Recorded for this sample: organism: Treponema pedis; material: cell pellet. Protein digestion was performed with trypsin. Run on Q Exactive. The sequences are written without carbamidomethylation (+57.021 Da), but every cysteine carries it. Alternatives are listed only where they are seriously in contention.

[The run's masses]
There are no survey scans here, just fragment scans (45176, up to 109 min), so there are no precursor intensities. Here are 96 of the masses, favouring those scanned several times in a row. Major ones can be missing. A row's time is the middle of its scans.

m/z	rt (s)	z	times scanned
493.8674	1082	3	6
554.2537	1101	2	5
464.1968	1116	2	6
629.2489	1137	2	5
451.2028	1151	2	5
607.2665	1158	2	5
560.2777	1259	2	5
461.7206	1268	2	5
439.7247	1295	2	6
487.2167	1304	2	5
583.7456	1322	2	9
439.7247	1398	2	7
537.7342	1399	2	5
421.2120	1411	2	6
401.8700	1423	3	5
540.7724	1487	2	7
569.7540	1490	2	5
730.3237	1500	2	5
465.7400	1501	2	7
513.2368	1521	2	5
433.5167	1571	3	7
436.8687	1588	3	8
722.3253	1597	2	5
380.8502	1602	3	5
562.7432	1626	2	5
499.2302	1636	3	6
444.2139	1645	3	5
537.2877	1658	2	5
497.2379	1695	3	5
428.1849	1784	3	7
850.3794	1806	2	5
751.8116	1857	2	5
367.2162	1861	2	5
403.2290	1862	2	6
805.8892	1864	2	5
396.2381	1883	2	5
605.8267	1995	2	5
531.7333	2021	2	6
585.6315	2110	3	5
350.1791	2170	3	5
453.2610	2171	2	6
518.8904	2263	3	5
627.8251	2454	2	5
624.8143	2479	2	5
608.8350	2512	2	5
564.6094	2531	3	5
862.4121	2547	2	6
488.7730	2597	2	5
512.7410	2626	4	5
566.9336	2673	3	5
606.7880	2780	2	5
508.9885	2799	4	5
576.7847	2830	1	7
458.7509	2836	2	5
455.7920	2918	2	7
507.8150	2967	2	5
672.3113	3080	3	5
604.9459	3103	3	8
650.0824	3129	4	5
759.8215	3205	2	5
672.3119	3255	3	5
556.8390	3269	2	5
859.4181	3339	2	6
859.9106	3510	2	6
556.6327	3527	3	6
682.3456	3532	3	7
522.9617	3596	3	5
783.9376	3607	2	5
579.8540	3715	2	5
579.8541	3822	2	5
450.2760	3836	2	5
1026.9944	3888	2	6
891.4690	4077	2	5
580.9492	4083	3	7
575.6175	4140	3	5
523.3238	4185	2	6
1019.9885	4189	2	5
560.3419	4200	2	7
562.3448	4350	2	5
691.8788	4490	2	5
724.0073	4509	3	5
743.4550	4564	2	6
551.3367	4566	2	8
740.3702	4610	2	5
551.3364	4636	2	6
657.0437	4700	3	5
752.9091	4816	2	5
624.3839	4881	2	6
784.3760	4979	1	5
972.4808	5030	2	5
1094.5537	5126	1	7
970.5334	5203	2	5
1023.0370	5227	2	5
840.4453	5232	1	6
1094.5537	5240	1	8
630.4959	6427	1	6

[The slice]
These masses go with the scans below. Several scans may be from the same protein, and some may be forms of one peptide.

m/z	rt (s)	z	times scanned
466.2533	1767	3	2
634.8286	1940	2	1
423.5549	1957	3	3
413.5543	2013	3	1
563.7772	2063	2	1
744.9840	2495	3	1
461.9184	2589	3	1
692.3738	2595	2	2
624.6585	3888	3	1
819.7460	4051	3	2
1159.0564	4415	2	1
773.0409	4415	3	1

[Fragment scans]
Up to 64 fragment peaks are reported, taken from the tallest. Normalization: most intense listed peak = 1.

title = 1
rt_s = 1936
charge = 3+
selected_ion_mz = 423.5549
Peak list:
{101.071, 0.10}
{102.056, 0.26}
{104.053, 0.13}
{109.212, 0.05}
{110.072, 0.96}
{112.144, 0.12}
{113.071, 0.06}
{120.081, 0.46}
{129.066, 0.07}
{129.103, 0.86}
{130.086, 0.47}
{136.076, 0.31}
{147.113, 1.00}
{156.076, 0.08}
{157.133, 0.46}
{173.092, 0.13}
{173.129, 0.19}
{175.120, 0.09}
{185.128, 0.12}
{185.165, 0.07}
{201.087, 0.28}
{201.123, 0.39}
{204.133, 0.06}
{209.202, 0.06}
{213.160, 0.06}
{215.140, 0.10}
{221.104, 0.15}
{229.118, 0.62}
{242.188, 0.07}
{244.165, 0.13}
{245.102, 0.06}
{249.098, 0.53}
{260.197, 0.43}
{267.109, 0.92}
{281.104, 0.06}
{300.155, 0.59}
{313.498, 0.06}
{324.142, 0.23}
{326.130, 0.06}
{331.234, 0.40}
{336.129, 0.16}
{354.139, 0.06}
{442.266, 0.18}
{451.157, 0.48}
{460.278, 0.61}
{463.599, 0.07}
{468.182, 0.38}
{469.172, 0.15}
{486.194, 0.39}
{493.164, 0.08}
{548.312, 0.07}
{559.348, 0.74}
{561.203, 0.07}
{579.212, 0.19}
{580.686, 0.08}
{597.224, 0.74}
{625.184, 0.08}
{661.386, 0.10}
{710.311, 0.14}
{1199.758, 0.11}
What it could be:
  EHSDQIVEALK (prob. 99%)
From: Peptidase S9 prolyl oligopeptidase active sitedomain-containing protein (TPE_2272, S6A4T1, Treponema pedis)
Fragment ions: 147.113: y1+ | 260.197: y2+ | 331.234: y3+ | 460.278: y4+ | 559.348: y5+ | 267.109: b2+ | 354.139: b3+ | 469.172: b4+ | 597.224: b5+ | 710.311: b6+ | 129.103: y1-H2O+ | 130.086: y1-NH3+ | 242.188: y2-H2O+ | 442.266: y4-H2O+ | 249.098: b2-H2O+ | 336.129: b3-H2O+ | 451.157: b4-H2O+ | 579.212: b5-H2O+ | 102.056: a1+ | 157.133: internal-AL-CO | 173.092: internal-EA-CO | 185.128: internal-AL | 185.165: internal-IV-CO | 201.087: internal-EA | 201.123: internal-VE-CO | 213.160: internal-IV | 229.118: internal-VE | 300.155: internal-VEA | 468.182: internal-HSDQ | 101.071: imm(Q) | 110.072: imm(H)

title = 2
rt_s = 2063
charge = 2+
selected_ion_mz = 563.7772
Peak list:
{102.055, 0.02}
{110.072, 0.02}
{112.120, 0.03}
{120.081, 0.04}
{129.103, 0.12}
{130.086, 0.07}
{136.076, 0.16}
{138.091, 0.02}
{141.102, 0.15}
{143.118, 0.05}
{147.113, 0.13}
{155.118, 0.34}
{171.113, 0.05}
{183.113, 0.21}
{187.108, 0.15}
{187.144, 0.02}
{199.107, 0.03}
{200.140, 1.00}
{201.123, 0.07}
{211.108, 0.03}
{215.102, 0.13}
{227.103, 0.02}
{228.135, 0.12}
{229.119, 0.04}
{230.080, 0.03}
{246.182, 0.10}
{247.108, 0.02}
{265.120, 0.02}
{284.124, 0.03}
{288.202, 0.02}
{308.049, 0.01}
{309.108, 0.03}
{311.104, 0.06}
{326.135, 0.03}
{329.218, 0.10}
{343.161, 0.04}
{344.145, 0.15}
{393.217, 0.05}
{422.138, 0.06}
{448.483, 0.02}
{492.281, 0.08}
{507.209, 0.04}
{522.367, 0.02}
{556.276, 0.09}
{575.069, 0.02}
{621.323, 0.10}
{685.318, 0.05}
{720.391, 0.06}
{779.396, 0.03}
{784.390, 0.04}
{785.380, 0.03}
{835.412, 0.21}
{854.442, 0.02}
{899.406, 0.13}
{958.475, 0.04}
What it could be:
  NIDVEYM[Oxidation]VK (prob. 99%)
From: Peptidase S9 prolyl oligopeptidase active sitedomain-containing protein (TPE_2272, S6A4T1, Treponema pedis)
Fragment ions: 147.113: y1+ | 246.182: y2+ | 393.217: y3+ | 556.276: y4+ | 685.318: y5+ | 784.390: y6+ | 899.406: y7+ | 228.135: b2+ | 343.161: b3+ | 129.103: y1-H2O+ | 130.086: y1-NH3+ | 329.218: y3-CH4SO+ | 492.281: y4-CH4SO+ | 621.323: y5-CH4SO+ | 720.391: y6-CH4SO+ | 211.108: b2-NH3+ | 326.135: b3-NH3+ | 200.140: a2+ | 187.108: internal-DV-CO | 201.123: internal-ID-CO | 215.102: internal-DV | 229.119: internal-ID | 311.104: internal-YM[Oxidation] | 344.145: internal-DVE | 507.209: internal-DVEY | 102.055: imm(E) | 136.076: imm(Y)

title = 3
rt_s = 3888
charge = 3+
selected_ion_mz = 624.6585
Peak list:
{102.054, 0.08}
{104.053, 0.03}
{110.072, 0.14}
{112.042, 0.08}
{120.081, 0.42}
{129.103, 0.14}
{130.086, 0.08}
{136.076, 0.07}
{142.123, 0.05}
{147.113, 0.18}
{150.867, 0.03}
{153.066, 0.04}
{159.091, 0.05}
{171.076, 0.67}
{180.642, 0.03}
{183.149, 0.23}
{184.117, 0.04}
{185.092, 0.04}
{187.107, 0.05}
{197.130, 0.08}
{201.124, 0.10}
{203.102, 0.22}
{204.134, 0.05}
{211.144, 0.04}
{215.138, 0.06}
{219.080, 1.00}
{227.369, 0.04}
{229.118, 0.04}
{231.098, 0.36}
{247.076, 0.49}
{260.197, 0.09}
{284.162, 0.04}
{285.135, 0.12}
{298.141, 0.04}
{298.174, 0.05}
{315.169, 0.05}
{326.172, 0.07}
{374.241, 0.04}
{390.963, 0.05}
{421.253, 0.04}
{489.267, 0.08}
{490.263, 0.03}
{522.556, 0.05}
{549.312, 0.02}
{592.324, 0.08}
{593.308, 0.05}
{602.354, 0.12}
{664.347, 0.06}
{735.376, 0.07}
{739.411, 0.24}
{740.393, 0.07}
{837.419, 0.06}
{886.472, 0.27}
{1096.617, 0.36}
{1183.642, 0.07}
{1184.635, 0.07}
What it could be:
  DMLTEVSPIFHIDNIK (prob. 99%)
From: Peptidase S9 prolyl oligopeptidase active sitedomain-containing protein (TPE_2272, S6A4T1, Treponema pedis)
Fragment ions: 147.113: y1+ | 260.197: y2+ | 374.241: y3+ | 489.267: y4+ | 602.354: y5+ | 739.411: y6+ | 886.472: y7+ | 1096.617: y9+ | 1183.642: y10+ | 592.324: y10++ | 247.076: b2+ | 129.103: y1-H2O+ | 130.086: y1-NH3+ | 219.080: a2+ | 183.149: internal-PI-CO | 185.092: internal-SP | 187.107: internal-VS | 197.130: internal-LT-H2O | 201.124: internal-EV-CO | 203.102: internal-TE-CO | 211.144: internal-PI | 215.138: internal-LT | 229.118: internal-EV | 231.098: internal-TE | 284.162: internal-VSP | 285.135: internal-FH | 298.174: internal-SPI | 102.054: imm(E) | 104.053: imm(M) | 110.072: imm(H) | 120.081: imm(F) | 1184.635: y10+ iso1

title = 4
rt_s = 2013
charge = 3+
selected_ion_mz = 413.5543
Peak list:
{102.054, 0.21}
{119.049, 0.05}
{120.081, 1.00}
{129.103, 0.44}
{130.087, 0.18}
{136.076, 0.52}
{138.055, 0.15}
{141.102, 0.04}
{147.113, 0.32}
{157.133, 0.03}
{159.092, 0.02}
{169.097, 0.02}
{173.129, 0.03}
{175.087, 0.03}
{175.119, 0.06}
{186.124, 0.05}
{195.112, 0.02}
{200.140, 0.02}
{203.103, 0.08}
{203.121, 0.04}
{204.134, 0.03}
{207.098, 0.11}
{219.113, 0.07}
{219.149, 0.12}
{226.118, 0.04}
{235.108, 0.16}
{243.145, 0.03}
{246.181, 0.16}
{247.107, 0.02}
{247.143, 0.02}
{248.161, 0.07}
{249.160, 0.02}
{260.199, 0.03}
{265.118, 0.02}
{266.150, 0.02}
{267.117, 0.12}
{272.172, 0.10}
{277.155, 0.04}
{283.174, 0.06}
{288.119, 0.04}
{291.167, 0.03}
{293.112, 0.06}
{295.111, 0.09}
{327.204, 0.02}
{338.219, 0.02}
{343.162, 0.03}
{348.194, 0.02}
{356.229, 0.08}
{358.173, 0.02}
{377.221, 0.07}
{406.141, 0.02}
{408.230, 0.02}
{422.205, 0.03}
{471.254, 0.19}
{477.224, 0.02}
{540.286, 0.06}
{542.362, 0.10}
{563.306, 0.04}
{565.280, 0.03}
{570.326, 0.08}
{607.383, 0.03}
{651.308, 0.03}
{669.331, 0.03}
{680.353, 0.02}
What it could be:
  KNIDVEYMVK (prob. 99%)
From: Peptidase S9 prolyl oligopeptidase active sitedomain-containing protein (TPE_2272, S6A4T1, Treponema pedis)
Fragment ions: 147.113: y1+ | 246.181: y2+ | 377.221: y3+ | 540.286: y4+ | 669.331: y5+ | 243.145: b2+ | 356.229: b3+ | 471.254: b4+ | 570.326: b5+ | 129.103: y1-H2O+ | 130.087: y1-NH3+ | 226.118: b2-NH3+ | 338.219: b3-H2O+ | 277.155: b5-NH3++ | 343.162: internal-NID | 102.054: imm(E) | 136.076: imm(Y)

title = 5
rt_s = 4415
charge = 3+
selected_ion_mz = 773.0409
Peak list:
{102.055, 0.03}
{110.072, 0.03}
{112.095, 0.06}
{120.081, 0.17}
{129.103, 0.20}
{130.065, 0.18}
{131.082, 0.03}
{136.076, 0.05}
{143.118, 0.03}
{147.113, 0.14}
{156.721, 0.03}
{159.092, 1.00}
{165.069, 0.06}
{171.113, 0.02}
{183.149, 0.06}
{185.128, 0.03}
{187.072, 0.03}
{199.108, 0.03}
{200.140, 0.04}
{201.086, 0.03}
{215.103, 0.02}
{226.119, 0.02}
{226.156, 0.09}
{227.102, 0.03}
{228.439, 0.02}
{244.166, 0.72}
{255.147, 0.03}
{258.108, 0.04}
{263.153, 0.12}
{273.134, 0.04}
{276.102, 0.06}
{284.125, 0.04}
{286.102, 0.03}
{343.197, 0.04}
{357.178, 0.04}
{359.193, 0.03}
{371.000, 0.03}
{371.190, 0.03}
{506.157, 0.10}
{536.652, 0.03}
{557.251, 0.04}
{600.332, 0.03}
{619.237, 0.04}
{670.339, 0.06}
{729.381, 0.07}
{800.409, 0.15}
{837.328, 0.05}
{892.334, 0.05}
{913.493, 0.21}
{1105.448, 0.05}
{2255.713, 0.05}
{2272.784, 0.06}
What it could be:
  M[Oxidation]QDDITDGVNWLIAEGIADPK (prob. 99%)
From: Peptidase S9 prolyl oligopeptidase active sitedomain-containing protein (TPE_2272, S6A4T1, Treponema pedis)
Fragment ions: 147.113: y1+ | 244.166: y2+ | 359.193: y3+ | 600.332: y6+ | 729.381: y7+ | 800.409: y8+ | 913.493: y9+ | 276.102: b2+ | 506.157: b4+ | 619.237: b5+ | 892.334: b8+ | 1105.448: b10+ | 129.103: y1-H2O+ | 226.156: y2-H2O+ | 263.153: y5-H2O++ | 143.118: internal-GI-CO | 171.113: internal-GI | 185.128: internal-IA | 187.072: internal-EG | 201.086: internal-AE | 258.108: internal-AEG | 284.125: internal-ADP | 357.178: internal-GIAD | 371.190: internal-IAEG | 102.055: imm(E) | 159.092: imm(W)

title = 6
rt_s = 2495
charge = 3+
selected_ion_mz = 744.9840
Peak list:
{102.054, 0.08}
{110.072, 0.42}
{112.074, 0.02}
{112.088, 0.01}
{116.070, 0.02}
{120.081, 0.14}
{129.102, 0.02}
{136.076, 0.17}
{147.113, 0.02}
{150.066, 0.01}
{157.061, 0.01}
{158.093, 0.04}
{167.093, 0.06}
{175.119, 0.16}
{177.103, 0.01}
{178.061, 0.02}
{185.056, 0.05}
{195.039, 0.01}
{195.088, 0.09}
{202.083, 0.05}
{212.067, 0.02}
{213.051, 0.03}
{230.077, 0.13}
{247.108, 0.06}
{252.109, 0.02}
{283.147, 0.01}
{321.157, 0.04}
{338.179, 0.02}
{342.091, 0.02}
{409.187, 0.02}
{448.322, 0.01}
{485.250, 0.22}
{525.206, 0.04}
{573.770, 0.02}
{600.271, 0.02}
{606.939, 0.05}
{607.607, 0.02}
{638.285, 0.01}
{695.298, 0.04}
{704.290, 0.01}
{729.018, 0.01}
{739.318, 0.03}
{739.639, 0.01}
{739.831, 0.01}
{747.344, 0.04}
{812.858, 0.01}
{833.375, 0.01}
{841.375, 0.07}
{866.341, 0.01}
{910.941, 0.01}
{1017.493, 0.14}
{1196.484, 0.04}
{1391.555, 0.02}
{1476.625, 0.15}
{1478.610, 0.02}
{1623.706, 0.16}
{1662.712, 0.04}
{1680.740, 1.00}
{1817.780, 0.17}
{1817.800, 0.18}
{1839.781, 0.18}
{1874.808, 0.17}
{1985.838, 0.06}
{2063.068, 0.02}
What it could be:
  DNEGHGFSNEENRFDFYR (prob. 99%)
From: Peptidase S9 prolyl oligopeptidase active sitedomain-containing protein (TPE_2272, S6A4T1, Treponema pedis)
Fragment ions: 175.119: y1+ | 338.179: y2+ | 485.250: y3+ | 600.271: y4+ | 747.344: y5+ | 1017.493: y7+ | 573.770: y8++ | 638.285: y9++ | 1476.625: y11+ | 1623.706: y12+ | 1680.740: y13+ | 1817.800: y14+ | 1874.808: y15+ | 230.077: b2+ | 158.093: y1-NH3+ | 321.157: y2-NH3+ | 1662.712: y13-H2O+ | 1985.838: y16-H2O+ | 212.067: b2-H2O+ | 213.051: b2-NH3+ | 342.091: b3-NH3+ | 866.341: b15-NH3++ | 202.083: a2+ | 739.318: precursor-NH3+++ | 167.093: internal-GH-CO | 195.088: internal-GH | 252.109: internal-GHG | 102.054: imm(E) | 110.072: imm(H) | 112.088: imm(R-NH3) | 120.081: imm(F) | 136.076: imm(Y)

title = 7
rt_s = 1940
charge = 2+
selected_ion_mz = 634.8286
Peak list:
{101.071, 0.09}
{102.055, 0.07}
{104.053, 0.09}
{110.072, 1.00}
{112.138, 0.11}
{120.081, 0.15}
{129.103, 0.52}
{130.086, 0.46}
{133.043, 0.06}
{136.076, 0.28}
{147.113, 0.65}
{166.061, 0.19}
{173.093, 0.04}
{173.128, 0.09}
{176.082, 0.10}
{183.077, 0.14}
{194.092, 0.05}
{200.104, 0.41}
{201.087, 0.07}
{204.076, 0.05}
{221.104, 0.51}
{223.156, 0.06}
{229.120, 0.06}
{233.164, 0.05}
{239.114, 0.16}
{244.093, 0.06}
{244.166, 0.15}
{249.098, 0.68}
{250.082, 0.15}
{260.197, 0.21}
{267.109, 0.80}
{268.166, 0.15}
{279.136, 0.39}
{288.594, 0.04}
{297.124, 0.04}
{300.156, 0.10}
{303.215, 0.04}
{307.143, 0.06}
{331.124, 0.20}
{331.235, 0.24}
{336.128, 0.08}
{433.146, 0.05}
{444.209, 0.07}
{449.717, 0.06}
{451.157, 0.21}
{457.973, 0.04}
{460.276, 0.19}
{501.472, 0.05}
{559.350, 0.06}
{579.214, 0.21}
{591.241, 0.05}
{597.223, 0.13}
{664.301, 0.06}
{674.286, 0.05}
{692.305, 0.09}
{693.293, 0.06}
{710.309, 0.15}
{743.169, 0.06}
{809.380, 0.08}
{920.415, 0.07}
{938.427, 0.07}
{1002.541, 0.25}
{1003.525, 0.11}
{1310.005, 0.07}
The same neutral mass as scan 1, at another charge and at about the same time. The peaks in common include that scan's b2+, b5+, b6+, y1+, y2+, y3+, y4+ and y5+.
What it could be:
  EHSDQIVEALK (prob. 99%)
From: Peptidase S9 prolyl oligopeptidase active sitedomain-containing protein (TPE_2272, S6A4T1, Treponema pedis)
Fragment ions: 147.113: y1+ | 260.197: y2+ | 331.235: y3+ | 460.276: y4+ | 559.350: y5+ | 1002.541: y9+ | 267.109: b2+ | 597.223: b5+ | 710.309: b6+ | 809.380: b7+ | 938.427: b8+ | 129.103: y1-H2O+ | 130.086: y1-NH3+ | 249.098: b2-H2O+ | 336.128: b3-H2O+ | 451.157: b4-H2O+ | 579.214: b5-H2O+ | 692.305: b6-H2O+ | 693.293: b6-NH3+ | 920.415: b8-H2O+ | 102.055: a1+ | 239.114: a2+ | 173.093: internal-EA-CO | 183.077: internal-EA-H2O | 201.087: internal-EA | 229.120: internal-VE | 244.093: internal-DQ | 300.156: internal-VEA | 331.124: internal-SDQ | 444.209: internal-SDQI | 101.071: imm(Q) | 110.072: imm(H)

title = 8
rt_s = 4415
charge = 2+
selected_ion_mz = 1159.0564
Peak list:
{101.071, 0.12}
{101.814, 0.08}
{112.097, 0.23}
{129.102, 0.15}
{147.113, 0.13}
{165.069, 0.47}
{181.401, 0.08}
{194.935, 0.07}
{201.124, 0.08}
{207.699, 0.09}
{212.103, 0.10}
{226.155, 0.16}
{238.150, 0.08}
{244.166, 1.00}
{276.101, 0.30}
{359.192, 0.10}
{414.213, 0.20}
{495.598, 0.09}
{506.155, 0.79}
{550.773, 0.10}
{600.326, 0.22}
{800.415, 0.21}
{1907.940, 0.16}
Same neutral mass as scan 5, at another charge and at about the same time. Recurring here: that scan's b2+, b4+, y1+, y2+, y3+ and y8+.
What it could be:
  M[Oxidation]QDDITDGVNWLIAEGIADPK (prob. 90%)
From: Peptidase S9 prolyl oligopeptidase active sitedomain-containing protein (TPE_2272, S6A4T1, Treponema pedis)
Fragment ions: 147.113: y1+ | 244.166: y2+ | 359.192: y3+ | 800.415: y8+ | 276.101: b2+ | 506.155: b4+ | 129.102: y1-H2O+ | 226.155: y2-H2O+ | 212.103: b2-CH4SO+ | 414.213: internal-NWL | 101.071: imm(Q)

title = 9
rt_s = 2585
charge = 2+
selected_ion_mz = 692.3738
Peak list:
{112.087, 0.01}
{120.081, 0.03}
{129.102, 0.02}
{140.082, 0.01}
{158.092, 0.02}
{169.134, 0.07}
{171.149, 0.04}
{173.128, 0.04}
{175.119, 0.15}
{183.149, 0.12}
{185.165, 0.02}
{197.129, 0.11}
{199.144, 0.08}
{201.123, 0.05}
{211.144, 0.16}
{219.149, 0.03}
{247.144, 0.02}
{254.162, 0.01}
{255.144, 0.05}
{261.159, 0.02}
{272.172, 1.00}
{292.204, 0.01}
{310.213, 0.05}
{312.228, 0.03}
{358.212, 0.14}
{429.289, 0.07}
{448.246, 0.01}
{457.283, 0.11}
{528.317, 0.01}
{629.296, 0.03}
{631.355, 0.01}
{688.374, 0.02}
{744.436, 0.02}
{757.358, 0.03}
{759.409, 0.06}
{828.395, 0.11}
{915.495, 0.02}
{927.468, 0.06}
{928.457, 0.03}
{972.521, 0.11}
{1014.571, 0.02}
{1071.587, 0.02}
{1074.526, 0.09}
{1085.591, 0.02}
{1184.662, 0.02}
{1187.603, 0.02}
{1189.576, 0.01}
What it could be:
  VPLFVAQGANDPR (prob. 99%)
From: Peptidase S9 prolyl oligopeptidase active sitedomain-containing protein (TPE_2272, S6A4T1, Treponema pedis)
Fragment ions: 175.119: y1+ | 272.172: y2+ | 629.296: y6+ | 757.358: y7+ | 828.395: y8+ | 927.468: y9+ | 1074.526: y10+ | 1187.603: y11+ | 197.129: b2+ | 310.213: b3+ | 457.283: b4+ | 158.092: y1-NH3+ | 254.162: y2-H2O+ | 255.144: y2-NH3+ | 292.204: b3-H2O+ | 169.134: a2+ | 429.289: a4+ | 183.149: internal-PL-CO | 211.144: internal-PL | 219.149: internal-FV-CO | 247.144: internal-FV | 261.159: internal-LF | 358.212: internal-PLF | 528.317: internal-PLFVA | 112.087: imm(R-NH3) | 120.081: imm(F)

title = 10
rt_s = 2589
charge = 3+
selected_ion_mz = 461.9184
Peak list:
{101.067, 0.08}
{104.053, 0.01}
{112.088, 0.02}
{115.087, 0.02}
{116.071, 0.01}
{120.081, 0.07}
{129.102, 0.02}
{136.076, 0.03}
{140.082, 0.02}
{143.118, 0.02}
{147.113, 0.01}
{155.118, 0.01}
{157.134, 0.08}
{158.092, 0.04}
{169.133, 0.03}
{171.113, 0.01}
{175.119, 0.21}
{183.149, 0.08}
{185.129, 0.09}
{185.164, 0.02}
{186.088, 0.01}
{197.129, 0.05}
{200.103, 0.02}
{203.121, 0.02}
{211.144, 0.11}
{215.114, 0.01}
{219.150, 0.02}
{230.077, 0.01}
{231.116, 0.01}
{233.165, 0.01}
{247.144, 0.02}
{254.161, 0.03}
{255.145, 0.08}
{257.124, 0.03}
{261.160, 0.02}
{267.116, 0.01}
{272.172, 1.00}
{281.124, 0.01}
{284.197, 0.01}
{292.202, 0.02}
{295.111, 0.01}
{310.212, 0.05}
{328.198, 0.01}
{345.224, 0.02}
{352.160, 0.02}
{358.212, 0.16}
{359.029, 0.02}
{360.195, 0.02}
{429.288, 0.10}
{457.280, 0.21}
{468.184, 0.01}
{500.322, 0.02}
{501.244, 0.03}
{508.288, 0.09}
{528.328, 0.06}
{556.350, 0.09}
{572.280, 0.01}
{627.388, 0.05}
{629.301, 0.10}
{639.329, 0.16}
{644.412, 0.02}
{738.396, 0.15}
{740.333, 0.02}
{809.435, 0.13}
Same neutral mass as scan 9, in a different charge state and at about the same time. The peaks in common include scan 9's b2+, b3+, b4+, y1+, y2+ and y6+.
What it could be:
  VPLFVAQGANDPR (prob. 99%)
From: Peptidase S9 prolyl oligopeptidase active sitedomain-containing protein (TPE_2272, S6A4T1, Treponema pedis)
Fragment ions: 175.119: y1+ | 272.172: y2+ | 501.244: y4+ | 572.280: y5+ | 629.301: y6+ | 197.129: b2+ | 310.212: b3+ | 457.280: b4+ | 556.350: b5+ | 627.388: b6+ | 158.092: y1-NH3+ | 254.161: y2-H2O+ | 255.145: y2-NH3+ | 740.333: y7-NH3+ | 292.202: b3-H2O+ | 169.133: a2+ | 429.288: a4+ | 143.118: internal-VA-CO | 171.113: internal-VA | 183.149: internal-PL-CO | 186.088: internal-QG | 200.103: internal-AQ | 211.144: internal-PL | 219.150: internal-FV-CO | 230.077: internal-ND | 233.165: internal-LF-CO | 247.144: internal-FV | 257.124: internal-AQG | 261.160: internal-LF | 358.212: internal-PLF | 112.088: imm(R-NH3) | 120.081: imm(F)
Looks chimeric with: IAVMYLGR/2 at m/z 461.76, with 185.129: b2+ | 284.197: b3+ | 345.224: y3+ | 508.288: y4+ | 639.329: y5+ | 738.396: y6+ | 809.435: y7+

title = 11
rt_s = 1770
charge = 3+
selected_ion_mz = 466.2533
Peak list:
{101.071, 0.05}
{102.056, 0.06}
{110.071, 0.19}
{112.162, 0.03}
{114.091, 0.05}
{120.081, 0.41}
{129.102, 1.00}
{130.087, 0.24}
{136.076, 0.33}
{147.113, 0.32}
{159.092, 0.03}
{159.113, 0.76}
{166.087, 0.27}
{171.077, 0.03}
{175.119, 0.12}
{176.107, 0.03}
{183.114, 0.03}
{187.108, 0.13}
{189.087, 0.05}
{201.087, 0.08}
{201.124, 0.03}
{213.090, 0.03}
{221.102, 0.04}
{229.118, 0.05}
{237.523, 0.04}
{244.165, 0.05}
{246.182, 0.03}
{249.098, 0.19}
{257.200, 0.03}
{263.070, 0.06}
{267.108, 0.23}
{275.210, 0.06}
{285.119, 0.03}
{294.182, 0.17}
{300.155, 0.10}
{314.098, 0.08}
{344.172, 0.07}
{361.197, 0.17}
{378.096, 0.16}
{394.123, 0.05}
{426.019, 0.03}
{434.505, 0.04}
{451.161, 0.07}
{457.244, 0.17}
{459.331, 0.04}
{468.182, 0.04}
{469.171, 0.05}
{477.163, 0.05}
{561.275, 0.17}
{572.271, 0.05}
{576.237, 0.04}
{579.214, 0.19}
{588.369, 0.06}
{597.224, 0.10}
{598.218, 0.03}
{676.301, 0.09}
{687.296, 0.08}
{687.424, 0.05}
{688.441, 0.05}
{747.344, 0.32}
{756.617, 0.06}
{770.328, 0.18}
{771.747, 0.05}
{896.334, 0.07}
Compared with scan 1, the neutral mass is about 128.10 Da heavier. The peaks in common include scan 1's b2+, b4+, b5+ and y1+. Shifted by that mass: that scan's y3+ to 459.331 (y4+ here), y4+ to 588.369 (y5+ here).
What it could be:
  EHSDQIVEALKK (prob. 99%)
From: Peptidase S9 prolyl oligopeptidase active sitedomain-containing protein (TPE_2272, S6A4T1, Treponema pedis)
Fragment ions: 147.113: y1+ | 275.210: y2+ | 459.331: y4+ | 588.369: y5+ | 267.108: b2+ | 469.171: b4+ | 597.224: b5+ | 129.102: y1-H2O+ | 130.087: y1-NH3+ | 249.098: b2-H2O+ | 451.161: b4-H2O+ | 579.214: b5-H2O+ | 102.056: a1+ | 300.155: internal-VEA | 468.182: internal-HSDQ | 101.071: imm(Q) | 110.071: imm(H)
Looks chimeric with: VM[Oxidation]DDYFK/2 at m/z 467.21, with 294.182: y2+ | 457.244: y3+ | 477.163: b4+ | 572.271: y4+ | 687.296: y5+

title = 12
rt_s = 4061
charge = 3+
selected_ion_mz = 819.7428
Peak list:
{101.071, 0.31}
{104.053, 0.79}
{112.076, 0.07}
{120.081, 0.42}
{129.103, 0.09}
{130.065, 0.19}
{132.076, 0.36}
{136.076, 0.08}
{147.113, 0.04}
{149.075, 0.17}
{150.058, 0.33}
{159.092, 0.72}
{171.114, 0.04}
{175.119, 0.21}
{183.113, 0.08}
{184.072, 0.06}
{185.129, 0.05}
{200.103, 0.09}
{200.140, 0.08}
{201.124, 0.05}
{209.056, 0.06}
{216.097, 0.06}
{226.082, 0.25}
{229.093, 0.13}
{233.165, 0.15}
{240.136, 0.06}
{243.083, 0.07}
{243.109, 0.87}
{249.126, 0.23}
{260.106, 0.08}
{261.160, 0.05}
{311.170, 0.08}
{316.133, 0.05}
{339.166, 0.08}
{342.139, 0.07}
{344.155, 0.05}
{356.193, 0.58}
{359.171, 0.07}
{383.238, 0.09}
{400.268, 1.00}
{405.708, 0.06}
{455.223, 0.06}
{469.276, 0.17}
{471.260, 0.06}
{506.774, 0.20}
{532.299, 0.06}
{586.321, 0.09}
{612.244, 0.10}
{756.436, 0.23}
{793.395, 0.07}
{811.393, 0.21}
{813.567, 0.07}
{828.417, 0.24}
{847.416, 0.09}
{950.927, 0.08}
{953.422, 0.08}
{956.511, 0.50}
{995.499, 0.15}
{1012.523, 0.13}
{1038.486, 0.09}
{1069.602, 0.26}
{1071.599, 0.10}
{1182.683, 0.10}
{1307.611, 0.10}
What it could be:
  MQDDITDGVNWLIAEGIADPKR (prob. 90%)
From: Peptidase S9 prolyl oligopeptidase active sitedomain-containing protein (TPE_2272, S6A4T1, Treponema pedis)
Fragment ions: 175.119: y1+ | 400.268: y3+ | 756.436: y7+ | 956.511: y9+ | 1069.602: y10+ | 1182.683: y11+ | 260.106: b2+ | 383.238: y3-NH3+ | 101.071: imm(Q) | 104.053: imm(M) | 159.092: imm(W)

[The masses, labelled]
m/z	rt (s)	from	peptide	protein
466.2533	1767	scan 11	EHSDQIVEALKK	Peptidase S9 prolyl oligopeptidase active sitedomain-containing protein (S6A4T1)
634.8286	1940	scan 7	EHSDQIVEALK	Peptidase S9 prolyl oligopeptidase active sitedomain-containing protein (S6A4T1)
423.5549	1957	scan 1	EHSDQIVEALK	Peptidase S9 prolyl oligopeptidase active sitedomain-containing protein (S6A4T1)
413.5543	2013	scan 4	KNIDVEYMVK	Peptidase S9 prolyl oligopeptidase active sitedomain-containing protein (S6A4T1)
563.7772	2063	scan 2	NIDVEYM[Oxidation]VK	Peptidase S9 prolyl oligopeptidase active sitedomain-containing protein (S6A4T1)
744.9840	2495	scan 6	DNEGHGFSNEENRFDFYR	Peptidase S9 prolyl oligopeptidase active sitedomain-containing protein (S6A4T1)
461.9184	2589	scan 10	VPLFVAQGANDPR	Peptidase S9 prolyl oligopeptidase active sitedomain-containing protein (S6A4T1)
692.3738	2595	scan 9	VPLFVAQGANDPR	Peptidase S9 prolyl oligopeptidase active sitedomain-containing protein (S6A4T1)
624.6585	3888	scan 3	DMLTEVSPIFHIDNIK	Peptidase S9 prolyl oligopeptidase active sitedomain-containing protein (S6A4T1)
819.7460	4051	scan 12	MQDDITDGVNWLIAEGIADPKR	Peptidase S9 prolyl oligopeptidase active sitedomain-containing protein (S6A4T1)
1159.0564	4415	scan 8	M[Oxidation]QDDITDGVNWLIAEGIADPK	Peptidase S9 prolyl oligopeptidase active sitedomain-containing protein (S6A4T1)
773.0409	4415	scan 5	M[Oxidation]QDDITDGVNWLIAEGIADPK	Peptidase S9 prolyl oligopeptidase active sitedomain-containing protein (S6A4T1)

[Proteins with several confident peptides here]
- Scans 1, 2, 3, 4, 5, 6, 7, 8, 9, 10, 11 and 12: 9 peptides of Peptidase S9 prolyl oligopeptidase active sitedomain-containing protein (TPE_2272, S6A4T1, Treponema pedis). These scans cover residues 464-485, 551-579 and 583-622 of its 634 residues.